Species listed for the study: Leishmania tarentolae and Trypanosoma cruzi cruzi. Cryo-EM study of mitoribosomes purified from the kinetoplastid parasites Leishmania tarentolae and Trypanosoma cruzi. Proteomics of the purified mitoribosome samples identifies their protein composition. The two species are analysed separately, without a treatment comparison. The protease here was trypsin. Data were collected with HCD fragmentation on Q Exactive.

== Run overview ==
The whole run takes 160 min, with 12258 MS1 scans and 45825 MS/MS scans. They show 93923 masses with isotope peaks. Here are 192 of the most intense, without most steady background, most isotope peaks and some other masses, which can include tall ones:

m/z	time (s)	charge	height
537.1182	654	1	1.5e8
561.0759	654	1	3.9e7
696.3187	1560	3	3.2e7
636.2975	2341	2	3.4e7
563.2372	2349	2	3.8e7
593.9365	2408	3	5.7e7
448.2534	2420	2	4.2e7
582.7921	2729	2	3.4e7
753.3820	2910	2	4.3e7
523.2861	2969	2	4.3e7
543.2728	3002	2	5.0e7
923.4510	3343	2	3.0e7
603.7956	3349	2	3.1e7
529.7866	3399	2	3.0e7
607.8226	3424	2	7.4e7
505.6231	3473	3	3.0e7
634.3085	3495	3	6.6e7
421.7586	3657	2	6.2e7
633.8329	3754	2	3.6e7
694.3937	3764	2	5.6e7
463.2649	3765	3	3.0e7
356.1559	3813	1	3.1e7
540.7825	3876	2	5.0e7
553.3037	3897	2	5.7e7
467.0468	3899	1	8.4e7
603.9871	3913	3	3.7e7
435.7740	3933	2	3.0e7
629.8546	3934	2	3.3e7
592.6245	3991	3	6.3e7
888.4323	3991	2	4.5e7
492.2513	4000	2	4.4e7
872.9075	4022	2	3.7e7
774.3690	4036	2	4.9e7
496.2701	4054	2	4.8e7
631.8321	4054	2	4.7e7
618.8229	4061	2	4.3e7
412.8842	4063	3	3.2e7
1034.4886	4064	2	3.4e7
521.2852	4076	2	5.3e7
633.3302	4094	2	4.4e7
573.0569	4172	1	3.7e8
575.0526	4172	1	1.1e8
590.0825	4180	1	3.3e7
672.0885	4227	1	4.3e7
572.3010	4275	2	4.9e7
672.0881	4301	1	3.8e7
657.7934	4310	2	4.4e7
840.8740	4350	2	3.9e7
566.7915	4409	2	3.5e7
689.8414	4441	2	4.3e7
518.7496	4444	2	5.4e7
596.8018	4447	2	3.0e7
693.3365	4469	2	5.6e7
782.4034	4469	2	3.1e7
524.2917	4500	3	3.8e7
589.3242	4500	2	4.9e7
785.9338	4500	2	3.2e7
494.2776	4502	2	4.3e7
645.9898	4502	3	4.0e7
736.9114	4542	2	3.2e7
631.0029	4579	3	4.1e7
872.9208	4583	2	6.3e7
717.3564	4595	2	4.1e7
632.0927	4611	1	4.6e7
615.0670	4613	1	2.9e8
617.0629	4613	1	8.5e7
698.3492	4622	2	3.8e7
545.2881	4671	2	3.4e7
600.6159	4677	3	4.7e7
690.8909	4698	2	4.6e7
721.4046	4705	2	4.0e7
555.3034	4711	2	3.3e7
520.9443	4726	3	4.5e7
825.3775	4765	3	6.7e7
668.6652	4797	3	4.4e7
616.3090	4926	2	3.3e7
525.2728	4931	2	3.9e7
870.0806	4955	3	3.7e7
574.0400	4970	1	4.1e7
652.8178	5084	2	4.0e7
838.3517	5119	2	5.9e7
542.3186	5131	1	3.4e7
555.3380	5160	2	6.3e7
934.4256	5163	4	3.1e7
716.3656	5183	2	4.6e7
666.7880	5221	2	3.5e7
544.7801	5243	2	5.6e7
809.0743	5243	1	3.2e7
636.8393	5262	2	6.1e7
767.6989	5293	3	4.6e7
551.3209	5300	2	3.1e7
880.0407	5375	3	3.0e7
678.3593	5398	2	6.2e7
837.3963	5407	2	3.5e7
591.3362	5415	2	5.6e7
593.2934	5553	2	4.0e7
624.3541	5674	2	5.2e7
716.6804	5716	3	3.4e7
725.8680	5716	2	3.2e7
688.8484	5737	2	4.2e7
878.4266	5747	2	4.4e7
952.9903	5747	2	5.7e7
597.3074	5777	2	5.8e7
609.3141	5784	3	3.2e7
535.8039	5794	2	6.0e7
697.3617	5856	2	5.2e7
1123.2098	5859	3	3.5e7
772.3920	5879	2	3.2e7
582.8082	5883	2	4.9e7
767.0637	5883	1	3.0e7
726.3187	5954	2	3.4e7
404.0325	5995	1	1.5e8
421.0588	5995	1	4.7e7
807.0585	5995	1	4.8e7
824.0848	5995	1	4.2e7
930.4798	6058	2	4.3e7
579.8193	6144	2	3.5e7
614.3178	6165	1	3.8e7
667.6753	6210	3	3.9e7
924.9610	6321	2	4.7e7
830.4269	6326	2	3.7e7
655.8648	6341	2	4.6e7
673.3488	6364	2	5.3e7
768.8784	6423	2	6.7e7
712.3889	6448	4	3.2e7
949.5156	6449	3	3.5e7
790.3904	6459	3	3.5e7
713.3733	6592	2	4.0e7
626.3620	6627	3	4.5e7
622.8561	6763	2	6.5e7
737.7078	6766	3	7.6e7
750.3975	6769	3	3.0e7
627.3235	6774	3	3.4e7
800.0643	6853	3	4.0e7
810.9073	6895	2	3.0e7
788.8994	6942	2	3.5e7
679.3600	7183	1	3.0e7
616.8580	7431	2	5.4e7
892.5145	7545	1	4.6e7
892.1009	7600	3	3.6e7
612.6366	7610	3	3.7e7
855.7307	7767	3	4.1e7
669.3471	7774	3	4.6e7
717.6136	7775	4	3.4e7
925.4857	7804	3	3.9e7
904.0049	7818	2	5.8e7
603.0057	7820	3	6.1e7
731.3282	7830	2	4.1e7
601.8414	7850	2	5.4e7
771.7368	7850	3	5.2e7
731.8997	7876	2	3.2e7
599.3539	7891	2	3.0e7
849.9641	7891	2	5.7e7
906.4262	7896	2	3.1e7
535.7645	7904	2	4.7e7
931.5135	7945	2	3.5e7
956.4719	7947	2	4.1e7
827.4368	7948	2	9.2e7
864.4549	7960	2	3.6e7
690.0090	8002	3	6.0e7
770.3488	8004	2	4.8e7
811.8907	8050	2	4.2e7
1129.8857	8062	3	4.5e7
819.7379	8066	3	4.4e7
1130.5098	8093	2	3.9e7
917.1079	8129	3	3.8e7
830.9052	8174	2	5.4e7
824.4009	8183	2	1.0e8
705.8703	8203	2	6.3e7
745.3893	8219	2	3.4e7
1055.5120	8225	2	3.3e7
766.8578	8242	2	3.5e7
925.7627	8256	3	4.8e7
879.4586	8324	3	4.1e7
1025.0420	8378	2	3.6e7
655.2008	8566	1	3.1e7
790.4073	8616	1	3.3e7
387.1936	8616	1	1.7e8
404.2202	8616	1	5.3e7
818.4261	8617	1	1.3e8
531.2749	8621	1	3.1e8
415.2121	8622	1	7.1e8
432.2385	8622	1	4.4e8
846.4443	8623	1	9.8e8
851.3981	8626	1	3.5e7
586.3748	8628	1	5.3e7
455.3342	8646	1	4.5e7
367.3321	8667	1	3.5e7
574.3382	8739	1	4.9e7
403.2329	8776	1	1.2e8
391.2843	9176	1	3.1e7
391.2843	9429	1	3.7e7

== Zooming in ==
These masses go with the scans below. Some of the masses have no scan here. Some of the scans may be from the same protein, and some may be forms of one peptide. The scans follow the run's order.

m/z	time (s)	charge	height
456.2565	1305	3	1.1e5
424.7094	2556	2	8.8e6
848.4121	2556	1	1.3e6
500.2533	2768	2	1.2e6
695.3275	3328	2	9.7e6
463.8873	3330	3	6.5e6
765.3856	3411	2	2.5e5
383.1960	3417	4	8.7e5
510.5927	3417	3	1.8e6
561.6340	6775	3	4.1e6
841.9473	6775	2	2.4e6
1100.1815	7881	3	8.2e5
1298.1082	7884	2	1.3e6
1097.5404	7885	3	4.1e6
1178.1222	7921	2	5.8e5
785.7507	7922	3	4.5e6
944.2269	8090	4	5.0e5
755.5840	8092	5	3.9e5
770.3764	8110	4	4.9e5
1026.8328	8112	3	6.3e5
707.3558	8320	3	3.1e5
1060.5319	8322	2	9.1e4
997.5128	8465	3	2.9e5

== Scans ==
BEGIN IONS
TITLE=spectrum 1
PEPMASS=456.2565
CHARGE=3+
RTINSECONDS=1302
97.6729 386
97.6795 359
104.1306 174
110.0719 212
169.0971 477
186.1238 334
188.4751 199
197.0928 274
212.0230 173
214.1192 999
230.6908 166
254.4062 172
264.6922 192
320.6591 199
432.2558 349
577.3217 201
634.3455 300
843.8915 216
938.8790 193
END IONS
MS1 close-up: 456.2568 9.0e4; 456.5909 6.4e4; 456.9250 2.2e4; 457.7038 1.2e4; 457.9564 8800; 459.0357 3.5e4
Fragment ions:
432.2558 y3 +REK
577.3217 y9 2+
634.3455 y10 2+ +N
214.1192 b2 +VN
197.0928 b2-NH3
186.1238 a2
110.0719 imm H
Sequence: VNIVTHRDREK, 90%
Source protein: Enoyl-CoA hydratase/isomerase domain-containing protein (LtaPh_3633800, A0A640KUU3)

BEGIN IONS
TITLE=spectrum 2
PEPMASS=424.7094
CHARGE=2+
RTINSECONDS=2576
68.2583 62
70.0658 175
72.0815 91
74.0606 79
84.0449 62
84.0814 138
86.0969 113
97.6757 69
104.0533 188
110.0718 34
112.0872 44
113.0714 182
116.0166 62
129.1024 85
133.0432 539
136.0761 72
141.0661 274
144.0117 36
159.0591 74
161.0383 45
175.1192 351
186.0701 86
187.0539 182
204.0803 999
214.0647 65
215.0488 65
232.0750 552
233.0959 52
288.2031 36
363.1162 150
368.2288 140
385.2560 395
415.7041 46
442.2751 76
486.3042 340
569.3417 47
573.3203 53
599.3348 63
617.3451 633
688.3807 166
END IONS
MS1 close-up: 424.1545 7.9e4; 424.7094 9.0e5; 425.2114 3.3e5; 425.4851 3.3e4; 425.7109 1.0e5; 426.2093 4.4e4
Fragment ions:
175.1192 y1 +R
288.2031 y2 +I
385.2560 y3 +P
486.3042 y4 +T
617.3451 y5 +M
688.3807 y6 +A
232.0750 b2 +C[Carbamidomethyl]A
363.1162 b3 +M
368.2288 y3-NH3
599.3348 y5-H2O
214.0647 b2-H2O
133.0432 a1
204.0803 a2
415.7041 precursor-H2O 2+
233.0959 internal MT
70.0658 imm P
74.0606 imm T
86.0969 imm L/I
104.0533 imm M
112.0872 imm R-NH3
Sequence: C[Carbamidomethyl]AMTPIR, 99%
Source protein: Enoyl-CoA hydratase/isomerase domain-containing protein (LtaPh_3633800, A0A640KUU3)

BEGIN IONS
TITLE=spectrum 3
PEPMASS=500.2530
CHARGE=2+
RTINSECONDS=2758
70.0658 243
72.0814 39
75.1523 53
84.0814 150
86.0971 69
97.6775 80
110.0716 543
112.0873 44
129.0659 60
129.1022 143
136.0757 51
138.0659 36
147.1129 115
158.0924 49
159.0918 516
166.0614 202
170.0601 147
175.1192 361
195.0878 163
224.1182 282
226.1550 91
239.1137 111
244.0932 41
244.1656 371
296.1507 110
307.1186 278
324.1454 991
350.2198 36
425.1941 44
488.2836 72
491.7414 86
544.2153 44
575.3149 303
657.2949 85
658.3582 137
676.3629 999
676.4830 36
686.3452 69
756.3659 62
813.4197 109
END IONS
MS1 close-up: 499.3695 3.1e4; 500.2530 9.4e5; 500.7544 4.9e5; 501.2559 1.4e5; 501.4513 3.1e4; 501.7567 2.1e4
Fragment ions:
175.1192 y1 +R
488.2836 y4 +ALE
575.3149 y5 +S
676.3629 y6 +T
813.4197 y7 +H
324.1454 b2 +WH
425.1941 b3 +T
158.0924 y1-NH3
658.3582 y6-H2O
296.1507 a2
491.7414 precursor-NH3 2+
239.1137 internal HT
86.0971 imm L/I
110.0716 imm H
112.0873 imm R-NH3
159.0918 imm W
Sequence: WHTSALER, 99%
Source protein: Enoyl-CoA hydratase/isomerase domain-containing protein (LtaPh_3633800, A0A640KUU3)
Probable second peptide in the scan: AGDYHLVPK/2 at m/z 500.27, with b2 129.0659, y1 147.1129, b3 244.0932, y2 244.1656, b5 544.2153, b6 657.2949, b7 756.3659

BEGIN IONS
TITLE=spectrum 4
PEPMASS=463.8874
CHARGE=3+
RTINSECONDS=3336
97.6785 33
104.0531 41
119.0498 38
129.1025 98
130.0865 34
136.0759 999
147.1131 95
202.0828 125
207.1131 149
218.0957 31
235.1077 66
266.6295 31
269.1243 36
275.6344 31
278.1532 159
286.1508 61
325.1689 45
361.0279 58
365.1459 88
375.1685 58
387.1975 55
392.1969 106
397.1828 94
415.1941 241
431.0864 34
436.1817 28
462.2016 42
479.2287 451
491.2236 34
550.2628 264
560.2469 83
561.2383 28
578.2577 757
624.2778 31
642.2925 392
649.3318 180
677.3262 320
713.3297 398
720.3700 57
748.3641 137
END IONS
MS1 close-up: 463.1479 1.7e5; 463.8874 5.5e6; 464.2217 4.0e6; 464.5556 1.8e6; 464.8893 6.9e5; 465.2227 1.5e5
Fragment ions:
147.1131 y1 +K
278.1532 y2 +M
392.1969 y3 +N
479.2287 y4 +S
642.2925 y5 +Y
713.3297 y6 +A
286.1508 b2 +ER
415.1941 b3 +E
578.2577 b4 +Y
677.3262 b5 +V
748.3641 b6 +A
129.1025 y1-H2O
130.0865 y1-NH3
375.1685 y3-NH3
462.2016 y4-NH3
624.2778 y5-H2O
269.1243 b2-NH3
397.1828 b3-H2O
560.2469 b4-H2O
491.2236 b8-NH3 2+
387.1975 a3
550.2628 a4
649.3318 a5
720.3700 a6
202.0828 internal SN
207.1131 internal AY-CO
235.1077 internal AY
365.1459 internal YSN
436.1817 internal AYSN
104.0531 imm M
136.0759 imm Y
Sequence: EREYVAYSNMK, 99%
Source protein: Enoyl-CoA hydratase/isomerase domain-containing protein (LtaPh_3633800, A0A640KUU3)

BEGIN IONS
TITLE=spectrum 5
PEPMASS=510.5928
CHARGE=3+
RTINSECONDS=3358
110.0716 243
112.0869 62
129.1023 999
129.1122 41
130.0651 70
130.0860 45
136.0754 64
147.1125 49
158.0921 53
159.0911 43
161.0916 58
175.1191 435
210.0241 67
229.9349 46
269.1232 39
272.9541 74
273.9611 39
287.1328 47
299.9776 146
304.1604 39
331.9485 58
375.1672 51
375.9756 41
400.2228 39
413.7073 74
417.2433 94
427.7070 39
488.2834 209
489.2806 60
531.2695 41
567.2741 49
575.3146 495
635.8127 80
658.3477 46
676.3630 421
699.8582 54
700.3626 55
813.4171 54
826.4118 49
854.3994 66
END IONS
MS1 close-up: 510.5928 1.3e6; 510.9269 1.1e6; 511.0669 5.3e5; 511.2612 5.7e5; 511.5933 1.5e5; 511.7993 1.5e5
Against scan 3, this peptide measures about 530.27 Da heavier. Shared peaks include scan 3's y1, y4, y5, y6 and y7. Shifted by that mass: scan 3's b2 to 854.3994 (b6 here).
Fragment ions:
175.1191 y1 +R
304.1604 y2 +E
417.2433 y3 +L
488.2834 y4 +A
575.3146 y5 +S
676.3630 y6 +T
813.4171 y7 +H
635.8127 y10 2+ +DRW
699.8582 y11 2+ +K
375.1672 b3 +MKD
531.2695 b4 +R
854.3994 b6 +WH
427.7070 b6 2+
158.0921 y1-NH3
287.1328 y2-NH3
400.2228 y3-NH3
658.3477 y6-H2O
826.4118 a6
110.0716 imm H
112.0869 imm R-NH3
129.1122 imm R
159.0911 imm W
700.3626 y11 2+ iso1
Sequence: MKDRWHTSALER, 99%
Source protein: Enoyl-CoA hydratase/isomerase domain-containing protein (LtaPh_3633800, A0A640KUU3)

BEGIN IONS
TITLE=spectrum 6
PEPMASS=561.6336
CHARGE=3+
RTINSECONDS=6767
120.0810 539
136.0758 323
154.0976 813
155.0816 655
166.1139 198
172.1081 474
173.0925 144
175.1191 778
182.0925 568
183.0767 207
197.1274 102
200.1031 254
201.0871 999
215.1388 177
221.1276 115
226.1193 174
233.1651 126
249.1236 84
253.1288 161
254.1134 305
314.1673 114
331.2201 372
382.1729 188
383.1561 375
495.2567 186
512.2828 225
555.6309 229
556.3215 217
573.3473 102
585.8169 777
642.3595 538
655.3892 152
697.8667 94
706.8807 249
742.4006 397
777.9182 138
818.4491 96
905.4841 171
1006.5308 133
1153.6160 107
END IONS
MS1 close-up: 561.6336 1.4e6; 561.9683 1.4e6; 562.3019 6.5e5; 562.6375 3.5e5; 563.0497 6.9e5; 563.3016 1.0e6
Fragment ions:
175.1191 y1 +R
331.2201 y2 +R
166.1139 y2 2+
573.3473 y4 +LE
512.2828 y8 2+
585.8169 y9 2+ +F
642.3595 y10 2+ +I
706.8807 y11 2+ +E
742.4006 y12 2+ +A
777.9182 y13 2+ +A
200.1031 b2 +QA
556.3215 y4-NH3
655.3892 y5-NH3
818.4491 y6-NH3
905.4841 y7-NH3
1006.5308 y8-NH3
182.0925 b2-H2O
183.0767 b2-NH3
253.1288 b3-H2O
254.1134 b3-NH3
382.1729 b4-H2O
383.1561 b4-NH3
495.2567 b5-H2O
172.1081 a2
555.6309 precursor-H2O 3+
173.0925 internal AE-CO
201.0871 internal AE
221.1276 internal FT-CO
249.1236 internal FT
120.0810 imm F
136.0758 imm Y
Sequence: QAAEIFTSYVLERR, 99%
Source protein: Enoyl-CoA hydratase/isomerase domain-containing protein (LtaPh_3633800, A0A640KUU3)

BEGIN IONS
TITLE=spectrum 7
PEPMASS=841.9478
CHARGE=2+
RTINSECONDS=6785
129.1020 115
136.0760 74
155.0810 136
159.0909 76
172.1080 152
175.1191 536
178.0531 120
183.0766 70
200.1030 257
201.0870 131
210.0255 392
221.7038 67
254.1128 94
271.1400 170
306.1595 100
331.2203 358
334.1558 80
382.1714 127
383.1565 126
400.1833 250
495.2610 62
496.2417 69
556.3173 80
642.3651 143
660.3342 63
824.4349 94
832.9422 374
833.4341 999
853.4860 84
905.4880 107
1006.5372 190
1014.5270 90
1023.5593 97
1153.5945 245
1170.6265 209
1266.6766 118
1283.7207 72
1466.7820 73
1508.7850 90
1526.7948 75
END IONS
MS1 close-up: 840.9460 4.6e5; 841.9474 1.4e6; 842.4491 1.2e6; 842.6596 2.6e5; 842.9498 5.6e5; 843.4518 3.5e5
Same neutral mass as scan 6, at another charge and at about the same time. Shared peaks include scan 6's b2, y1, y2 and y10 2+.
Fragment ions:
175.1191 y1 +R
331.2203 y2 +R
1023.5593 y8
1170.6265 y9 +F
1283.7207 y10 +I
642.3651 y10 2+
200.1030 b2 +QA
271.1400 b3 +A
400.1833 b4 +E
660.3342 b6 +IF
1508.7850 b13
556.3173 y4-NH3
905.4880 y7-NH3
1006.5372 y8-NH3
1153.5945 y9-NH3
1266.6766 y10-NH3
183.0766 b2-NH3
254.1128 b3-NH3
382.1714 b4-H2O
383.1565 b4-NH3
495.2610 b5-H2O
496.2417 b5-NH3
172.1080 a2
832.9422 precursor-H2O 2+
833.4341 precursor-NH3 2+
201.0870 internal AE
136.0760 imm Y
Sequence: QAAEIFTSYVLERR, 99%
Source protein: Enoyl-CoA hydratase/isomerase domain-containing protein (LtaPh_3633800, A0A640KUU3)

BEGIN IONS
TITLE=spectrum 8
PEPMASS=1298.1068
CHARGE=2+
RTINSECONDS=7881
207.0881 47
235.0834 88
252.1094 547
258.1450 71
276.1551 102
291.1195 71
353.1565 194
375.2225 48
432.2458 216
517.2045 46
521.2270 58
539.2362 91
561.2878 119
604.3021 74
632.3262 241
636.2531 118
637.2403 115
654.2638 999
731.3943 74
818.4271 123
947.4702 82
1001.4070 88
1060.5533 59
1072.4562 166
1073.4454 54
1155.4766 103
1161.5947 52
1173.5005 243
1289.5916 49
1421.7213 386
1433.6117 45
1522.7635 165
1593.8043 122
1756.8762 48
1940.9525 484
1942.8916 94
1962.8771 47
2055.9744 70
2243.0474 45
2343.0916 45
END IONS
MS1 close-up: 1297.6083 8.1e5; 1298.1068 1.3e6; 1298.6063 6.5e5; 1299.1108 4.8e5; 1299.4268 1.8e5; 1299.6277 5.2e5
Fragment ions:
276.1551 y2 +EK
375.2225 y3 +V
432.2458 y4 +G
561.2878 y5 +E
632.3262 y6 +A
731.3943 y7 +V
818.4271 y8 +S
947.4702 y9 +E
1060.5533 y10 +L
1161.5947 y11 +T
1421.7213 y13 +PY
1522.7635 y14 +T
1593.8043 y15 +A
1756.8762 y16 +Y
1940.9525 y18 +PS
2055.9744 y19 +D
2343.0916 y21 +TW
252.1094 b2 +HN
353.1565 b3 +T
539.2362 b4 +W
654.2638 b5 +D
1001.4070 b8 +PSY
1072.4562 b9 +A
1173.5005 b10 +T
1433.6117 b12 +PY
1962.8771 b17
258.1450 y2-H2O
235.0834 b2-NH3
521.2270 b4-H2O
636.2531 b5-H2O
637.2403 b5-NH3
1155.4766 b10-H2O
517.2045 internal NTWD
604.3021 internal PYTLE
Sequence: HNTWDPSYATPYTLESVAEGVEK selected as M+1, 99%
Source protein: Enoyl-CoA hydratase/isomerase domain-containing protein (LtaPh_3633800, A0A640KUU3)

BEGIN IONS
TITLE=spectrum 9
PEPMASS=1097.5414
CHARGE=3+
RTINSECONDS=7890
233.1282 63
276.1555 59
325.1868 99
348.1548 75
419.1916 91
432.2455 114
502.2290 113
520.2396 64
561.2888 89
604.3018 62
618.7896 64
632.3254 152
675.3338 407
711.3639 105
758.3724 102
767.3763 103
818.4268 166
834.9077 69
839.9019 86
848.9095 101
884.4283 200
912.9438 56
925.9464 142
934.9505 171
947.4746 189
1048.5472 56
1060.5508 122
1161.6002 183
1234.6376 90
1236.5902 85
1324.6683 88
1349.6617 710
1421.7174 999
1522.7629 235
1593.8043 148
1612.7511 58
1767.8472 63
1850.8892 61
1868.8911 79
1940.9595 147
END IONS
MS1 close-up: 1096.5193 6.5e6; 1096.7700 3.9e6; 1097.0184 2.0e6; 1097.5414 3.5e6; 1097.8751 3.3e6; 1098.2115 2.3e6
Fragment ions:
276.1555 y2 +EK
432.2455 y4 +GV
561.2888 y5 +E
632.3254 y6 +A
818.4268 y8 +SV
947.4746 y9 +E
1060.5508 y10 +L
1161.6002 y11 +T
1324.6683 y12 +Y
1421.7174 y13 +P
711.3639 y13 2+
1522.7629 y14 +T
1593.8043 y15 +A
1940.9595 y18 +PSY
1048.5472 b9
1234.6376 b10 +W
1349.6617 b11 +D
675.3338 b11 2+
767.3763 b13 2+ +PS
848.9095 b14 2+ +Y
1767.8472 b15 +A
884.4283 b15 2+
1868.8911 b16 +T
934.9505 b16 2+
1236.5902 b21 2+
758.3724 b13-H2O 2+
839.9019 b14-H2O 2+
1850.8892 b16-H2O
925.9464 b16-H2O 2+
348.1548 internal PSY
419.1916 internal PSYA
520.2396 internal PSYAT
604.3018 internal PYTLE
Sequence: LPLTDRHNTWDPSYATPYTLESVAEGVEK selected as M+1, 99%
Source protein: Enoyl-CoA hydratase/isomerase domain-containing protein (LtaPh_3633800, A0A640KUU3)

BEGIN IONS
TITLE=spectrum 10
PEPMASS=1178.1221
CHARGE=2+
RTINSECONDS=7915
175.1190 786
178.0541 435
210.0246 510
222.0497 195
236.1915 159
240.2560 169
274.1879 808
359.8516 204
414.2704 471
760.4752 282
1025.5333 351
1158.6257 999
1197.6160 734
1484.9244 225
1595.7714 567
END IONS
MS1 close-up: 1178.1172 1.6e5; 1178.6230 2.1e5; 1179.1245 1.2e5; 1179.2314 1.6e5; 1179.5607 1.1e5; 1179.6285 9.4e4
Fragment ions:
175.1190 y1 +R
274.1879 y2 +V
1025.5333 y9
1197.6160 y11 +AT
1595.7714 y14 +PWD
760.4752 b6
1158.6257 b9 +PWD
Sequence: LRYTLLPWDATPPEEAVEVR, 90%
Source protein: Enoyl-CoA hydratase/isomerase domain-containing protein (LtaPh_3633800, A0A640KUU3)

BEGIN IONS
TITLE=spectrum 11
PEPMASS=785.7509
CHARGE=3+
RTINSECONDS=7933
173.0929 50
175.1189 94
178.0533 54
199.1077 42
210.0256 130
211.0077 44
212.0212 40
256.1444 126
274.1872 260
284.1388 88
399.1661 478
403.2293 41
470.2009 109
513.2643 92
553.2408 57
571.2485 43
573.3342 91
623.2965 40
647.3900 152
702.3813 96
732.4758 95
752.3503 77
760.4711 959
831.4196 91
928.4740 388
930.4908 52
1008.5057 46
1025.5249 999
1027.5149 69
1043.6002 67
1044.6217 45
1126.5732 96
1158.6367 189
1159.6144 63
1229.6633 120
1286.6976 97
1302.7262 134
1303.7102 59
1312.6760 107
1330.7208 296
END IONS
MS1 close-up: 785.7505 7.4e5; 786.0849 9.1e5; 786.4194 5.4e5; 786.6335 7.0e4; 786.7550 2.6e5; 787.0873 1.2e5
Same neutral mass as scan 10, in a different charge state and at about the same time. Shared peaks include scan 10's b6, b9, y1, y2 and y9.
Fragment ions:
175.1189 y1 +R
274.1872 y2 +V
403.2293 y3 +E
573.3342 y5 +AV
702.3813 y6 +E
831.4196 y7 +E
928.4740 y8 +P
1025.5249 y9 +P
513.2643 y9 2+
1126.5732 y10 +T
647.3900 b5
760.4711 b6 +L
1043.6002 b8 +PW
1158.6367 b9 +D
1229.6633 b10 +A
1330.7208 b11 +T
1008.5057 y9-NH3
732.4758 a6
1302.7262 a11
173.0929 internal AT
199.1077 internal TP
256.1444 internal PW-CO
284.1388 internal PW
399.1661 internal PWD
470.2009 internal PWDA
571.2485 internal PWDAT
Sequence: LRYTLLPWDATPPEEAVEVR, 99%
Source protein: Enoyl-CoA hydratase/isomerase domain-containing protein (LtaPh_3633800, A0A640KUU3)

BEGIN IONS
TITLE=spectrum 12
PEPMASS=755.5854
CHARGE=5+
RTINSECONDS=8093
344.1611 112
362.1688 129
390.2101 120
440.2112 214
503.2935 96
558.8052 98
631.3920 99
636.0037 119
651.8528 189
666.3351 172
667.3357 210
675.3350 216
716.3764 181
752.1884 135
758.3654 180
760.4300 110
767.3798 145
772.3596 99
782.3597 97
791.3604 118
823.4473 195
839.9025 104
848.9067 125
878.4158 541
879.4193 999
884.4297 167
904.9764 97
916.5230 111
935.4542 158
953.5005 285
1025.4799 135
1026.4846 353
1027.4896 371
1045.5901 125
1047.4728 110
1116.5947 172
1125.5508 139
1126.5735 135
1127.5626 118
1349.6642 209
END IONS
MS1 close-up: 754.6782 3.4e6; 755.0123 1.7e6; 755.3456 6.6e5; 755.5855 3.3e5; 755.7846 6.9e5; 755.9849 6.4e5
Fragment ions:
390.2101 y4
503.2935 y5 +L
631.3920 y6 +K
760.4300 y7 +E
916.5230 y9 +GV
1116.5947 y11 +AE
558.8052 y11 2+
651.8528 y13 2+ +SV
716.3764 y14 2+ +E
823.4473 y16 2+ +TL
904.9764 y17 2+ +Y
953.5005 y18 2+ +P
636.0037 y18 3+
1349.6642 b11
675.3350 b11 2+
767.3798 b13 2+ +PS
848.9067 b14 2+ +Y
884.4297 b15 2+ +A
666.3351 b11-H2O 2+
758.3654 b13-H2O 2+
839.9025 b14-H2O 2+
344.1611 internal TPY-H2O
362.1688 internal TPY
Sequence: LPLTDRHNTWDPSYATPYTLESVAEGVEKLGASR, 90%
Source protein: Enoyl-CoA hydratase/isomerase domain-containing protein (LtaPh_3633800, A0A640KUU3)

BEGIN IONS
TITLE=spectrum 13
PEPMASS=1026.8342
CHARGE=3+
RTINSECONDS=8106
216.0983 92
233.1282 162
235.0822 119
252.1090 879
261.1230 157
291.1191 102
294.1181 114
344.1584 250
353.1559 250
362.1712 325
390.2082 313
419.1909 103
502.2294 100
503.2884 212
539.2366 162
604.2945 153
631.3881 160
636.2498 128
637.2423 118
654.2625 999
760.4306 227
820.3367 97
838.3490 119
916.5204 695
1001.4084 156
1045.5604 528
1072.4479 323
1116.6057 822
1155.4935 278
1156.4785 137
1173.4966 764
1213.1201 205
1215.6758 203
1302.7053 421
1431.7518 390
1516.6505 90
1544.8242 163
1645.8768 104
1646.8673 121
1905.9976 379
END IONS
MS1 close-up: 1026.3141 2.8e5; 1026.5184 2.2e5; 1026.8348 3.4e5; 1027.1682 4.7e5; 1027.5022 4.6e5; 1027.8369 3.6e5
Relative to scan 12, this peptide measures about 695.41 Da lighter. Shared peaks include that scan's y4, y5, y6, y7, y9 and y11. Moved by the same mass: that scan's b11 to 654.2625 (b5 here).
Fragment ions:
390.2082 y4
503.2884 y5 +L
631.3881 y6 +K
760.4306 y7 +E
916.5204 y9 +GV
1045.5604 y10 +E
1116.6057 y11 +A
1215.6758 y12 +V
1302.7053 y13 +S
1431.7518 y14 +E
1544.8242 y15 +L
1645.8768 y16 +T
1905.9976 y18 +PY
1213.1201 y23 2+
252.1090 b2 +HN
353.1559 b3 +T
539.2366 b4 +W
654.2625 b5 +D
838.3490 b7 +PS
1001.4084 b8 +Y
1072.4479 b9 +A
1173.4966 b10 +T
235.0822 b2-NH3
636.2498 b5-H2O
637.2423 b5-NH3
820.3367 b7-H2O
1155.4935 b10-H2O
1156.4785 b10-NH3
1516.6505 b13-H2O
216.0983 internal NT
233.1282 internal PY-CO
261.1230 internal PY
344.1584 internal TPY-H2O
362.1712 internal TPY
419.1909 internal PSYA
604.2945 internal PYTLE
1646.8673 y16 iso1
Sequence: HNTWDPSYATPYTLESVAEGVEKLGASR, 99%
Source protein: Enoyl-CoA hydratase/isomerase domain-containing protein (LtaPh_3633800, A0A640KUU3)

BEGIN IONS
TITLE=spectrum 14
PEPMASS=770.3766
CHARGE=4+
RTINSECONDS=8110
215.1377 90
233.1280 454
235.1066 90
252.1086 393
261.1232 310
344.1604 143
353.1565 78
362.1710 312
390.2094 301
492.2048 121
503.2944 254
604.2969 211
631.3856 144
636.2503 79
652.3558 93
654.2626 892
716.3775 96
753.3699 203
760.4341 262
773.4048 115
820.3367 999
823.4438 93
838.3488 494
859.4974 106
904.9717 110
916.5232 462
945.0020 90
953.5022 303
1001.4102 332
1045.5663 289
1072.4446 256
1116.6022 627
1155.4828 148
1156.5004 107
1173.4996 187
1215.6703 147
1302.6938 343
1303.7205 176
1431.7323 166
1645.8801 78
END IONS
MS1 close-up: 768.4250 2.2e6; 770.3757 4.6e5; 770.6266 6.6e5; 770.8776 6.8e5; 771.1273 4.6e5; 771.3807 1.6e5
The same neutral mass as scan 13, at another charge and at about the same time. Recurring here: scan 13's y7, y9, y10, y11, y12, y13, y14 and y16.
Fragment ions:
390.2094 y4
503.2944 y5 +L
631.3856 y6 +K
760.4341 y7 +E
859.4974 y8 +V
916.5232 y9 +G
1045.5663 y10 +E
1116.6022 y11 +A
1215.6703 y12 +V
1302.6938 y13 +S
1431.7323 y14 +E
716.3775 y14 2+
1645.8801 y16 +TL
823.4438 y16 2+
904.9717 y17 2+ +Y
953.5022 y18 2+ +P
252.1086 b2 +HN
353.1565 b3 +T
654.2626 b5 +WD
838.3488 b7 +PS
1001.4102 b8 +Y
1072.4446 b9 +A
1173.4996 b10 +T
636.2503 b5-H2O
820.3367 b7-H2O
492.2048 b8-H2O 2+
1155.4828 b10-H2O
215.1377 internal TL
233.1280 internal PY-CO
235.1066 internal YA
261.1232 internal PY
344.1604 internal TPY-H2O
362.1710 internal TPY
604.2969 internal PYTLE
Sequence: HNTWDPSYATPYTLESVAEGVEKLGASR, 99%
Source protein: Enoyl-CoA hydratase/isomerase domain-containing protein (LtaPh_3633800, A0A640KUU3)

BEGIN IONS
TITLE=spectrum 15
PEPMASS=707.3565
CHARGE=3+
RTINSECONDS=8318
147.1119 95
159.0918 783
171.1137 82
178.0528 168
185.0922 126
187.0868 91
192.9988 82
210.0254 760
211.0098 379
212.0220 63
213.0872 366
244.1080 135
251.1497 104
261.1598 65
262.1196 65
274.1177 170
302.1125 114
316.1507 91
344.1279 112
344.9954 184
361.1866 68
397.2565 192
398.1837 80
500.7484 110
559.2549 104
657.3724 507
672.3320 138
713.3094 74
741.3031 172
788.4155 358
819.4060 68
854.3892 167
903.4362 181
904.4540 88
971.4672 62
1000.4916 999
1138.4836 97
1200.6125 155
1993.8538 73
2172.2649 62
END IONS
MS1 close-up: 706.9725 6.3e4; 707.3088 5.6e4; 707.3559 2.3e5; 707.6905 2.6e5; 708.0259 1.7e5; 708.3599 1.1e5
Fragment ions:
147.1119 y1 +K
397.2565 y3 +HI
657.3724 y5 +PY
788.4155 y6 +M
903.4362 y7 +D
1000.4916 y8 +P
500.7484 y8 2+
1200.6125 y10 +SL
171.1137 b2 +LG
559.2549 b5 +WSD
672.3320 b6 +L
819.4060 b7 +F
185.0922 internal PD-CO
213.0872 internal PD
244.1080 internal GW
251.1497 internal HI
261.1598 internal LF
274.1177 internal WS
316.1507 internal SDL
344.1279 internal PDM
398.1837 internal PYH
741.3031 internal PDMPYH
159.0918 imm W
Sequence: LGWSDLFTSLPDMPYHIK, 99%
Source protein: Enoyl-CoA hydratase/isomerase domain-containing protein (LtaPh_3633800, A0A640KUU3)

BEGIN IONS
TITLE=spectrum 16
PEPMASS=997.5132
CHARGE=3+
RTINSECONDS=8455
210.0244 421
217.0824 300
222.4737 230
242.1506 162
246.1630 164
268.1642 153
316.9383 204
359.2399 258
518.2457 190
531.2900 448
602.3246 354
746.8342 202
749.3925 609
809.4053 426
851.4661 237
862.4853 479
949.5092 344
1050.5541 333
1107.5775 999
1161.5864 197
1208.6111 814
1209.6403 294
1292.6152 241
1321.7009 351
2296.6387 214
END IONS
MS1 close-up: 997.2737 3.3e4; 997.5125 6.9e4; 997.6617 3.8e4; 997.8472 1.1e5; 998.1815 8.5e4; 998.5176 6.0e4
Fragment ions:
359.2399 y3 +ALR
531.2900 y5 +GD
602.3246 y6 +A
749.3925 y7 +F
862.4853 y8 +L
949.5092 y9 +S
1050.5541 y10 +T
1107.5775 y11 +G
1208.6111 y12 +T
1321.7009 y13 +L
217.0824 b2 +SE
518.2457 b5 +TSL
809.4053 b7 +KY
1292.6152 b12
268.1642 internal PGL
Sequence: SETSLKYPGLSEFVMLTGTSLFAGDALR, 99%
Source protein: Enoyl-CoA hydratase/isomerase domain-containing protein (LtaPh_3633800, A0A640KUU3)

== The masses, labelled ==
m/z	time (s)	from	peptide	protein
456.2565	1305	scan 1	VNIVTHRDREK	Enoyl-CoA hydratase/isomerase domain-containing protein (A0A640KUU3)
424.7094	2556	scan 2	C[Carbamidomethyl]AMTPIR	Enoyl-CoA hydratase/isomerase domain-containing protein (A0A640KUU3)
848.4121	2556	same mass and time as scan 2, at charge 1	C[Carbamidomethyl]AMTPIR	Enoyl-CoA hydratase/isomerase domain-containing protein (A0A640KUU3)
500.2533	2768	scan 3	WHTSALER	Enoyl-CoA hydratase/isomerase domain-containing protein (A0A640KUU3)
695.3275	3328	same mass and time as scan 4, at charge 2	EREYVAYSNMK	Enoyl-CoA hydratase/isomerase domain-containing protein (A0A640KUU3)
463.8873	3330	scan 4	EREYVAYSNMK	Enoyl-CoA hydratase/isomerase domain-containing protein (A0A640KUU3)
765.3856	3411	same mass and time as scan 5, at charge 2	MKDRWHTSALER	Enoyl-CoA hydratase/isomerase domain-containing protein (A0A640KUU3)
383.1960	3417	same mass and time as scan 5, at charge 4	MKDRWHTSALER	Enoyl-CoA hydratase/isomerase domain-containing protein (A0A640KUU3)
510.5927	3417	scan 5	MKDRWHTSALER	Enoyl-CoA hydratase/isomerase domain-containing protein (A0A640KUU3)
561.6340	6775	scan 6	QAAEIFTSYVLERR	Enoyl-CoA hydratase/isomerase domain-containing protein (A0A640KUU3)
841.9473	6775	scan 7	QAAEIFTSYVLERR	Enoyl-CoA hydratase/isomerase domain-containing protein (A0A640KUU3)
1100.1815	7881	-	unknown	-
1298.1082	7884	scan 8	HNTWDPSYATPYTLESVAEGVEK selected as M+1	Enoyl-CoA hydratase/isomerase domain-containing protein (A0A640KUU3)
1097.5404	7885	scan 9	LPLTDRHNTWDPSYATPYTLESVAEGVEK selected as M+1	Enoyl-CoA hydratase/isomerase domain-containing protein (A0A640KUU3)
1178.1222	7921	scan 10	LRYTLLPWDATPPEEAVEVR	Enoyl-CoA hydratase/isomerase domain-containing protein (A0A640KUU3)
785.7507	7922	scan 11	LRYTLLPWDATPPEEAVEVR	Enoyl-CoA hydratase/isomerase domain-containing protein (A0A640KUU3)
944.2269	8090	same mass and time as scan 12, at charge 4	LPLTDRHNTWDPSYATPYTLESVAEGVEKLGASR	Enoyl-CoA hydratase/isomerase domain-containing protein (A0A640KUU3)
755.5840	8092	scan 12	LPLTDRHNTWDPSYATPYTLESVAEGVEKLGASR	Enoyl-CoA hydratase/isomerase domain-containing protein (A0A640KUU3)
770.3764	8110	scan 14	HNTWDPSYATPYTLESVAEGVEKLGASR	Enoyl-CoA hydratase/isomerase domain-containing protein (A0A640KUU3)
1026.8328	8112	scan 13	HNTWDPSYATPYTLESVAEGVEKLGASR	Enoyl-CoA hydratase/isomerase domain-containing protein (A0A640KUU3)
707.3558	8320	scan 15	LGWSDLFTSLPDMPYHIK	Enoyl-CoA hydratase/isomerase domain-containing protein (A0A640KUU3)
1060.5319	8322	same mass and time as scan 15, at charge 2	LGWSDLFTSLPDMPYHIK	Enoyl-CoA hydratase/isomerase domain-containing protein (A0A640KUU3)
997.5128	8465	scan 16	SETSLKYPGLSEFVMLTGTSLFAGDALR	Enoyl-CoA hydratase/isomerase domain-containing protein (A0A640KUU3)

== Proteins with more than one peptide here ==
- Scans 1, 2, 3, 4, 5, 6, 7, 8, 9, 10, 11, 12, 13, 14, 15 and 16: 13 peptides of Enoyl-CoA hydratase/isomerase domain-containing protein (LtaPh_3633800, A0A640KUU3). These scans cover residues 429-474, 502-520, 547-614, 617-627 and 636-646 of its 1170 residues.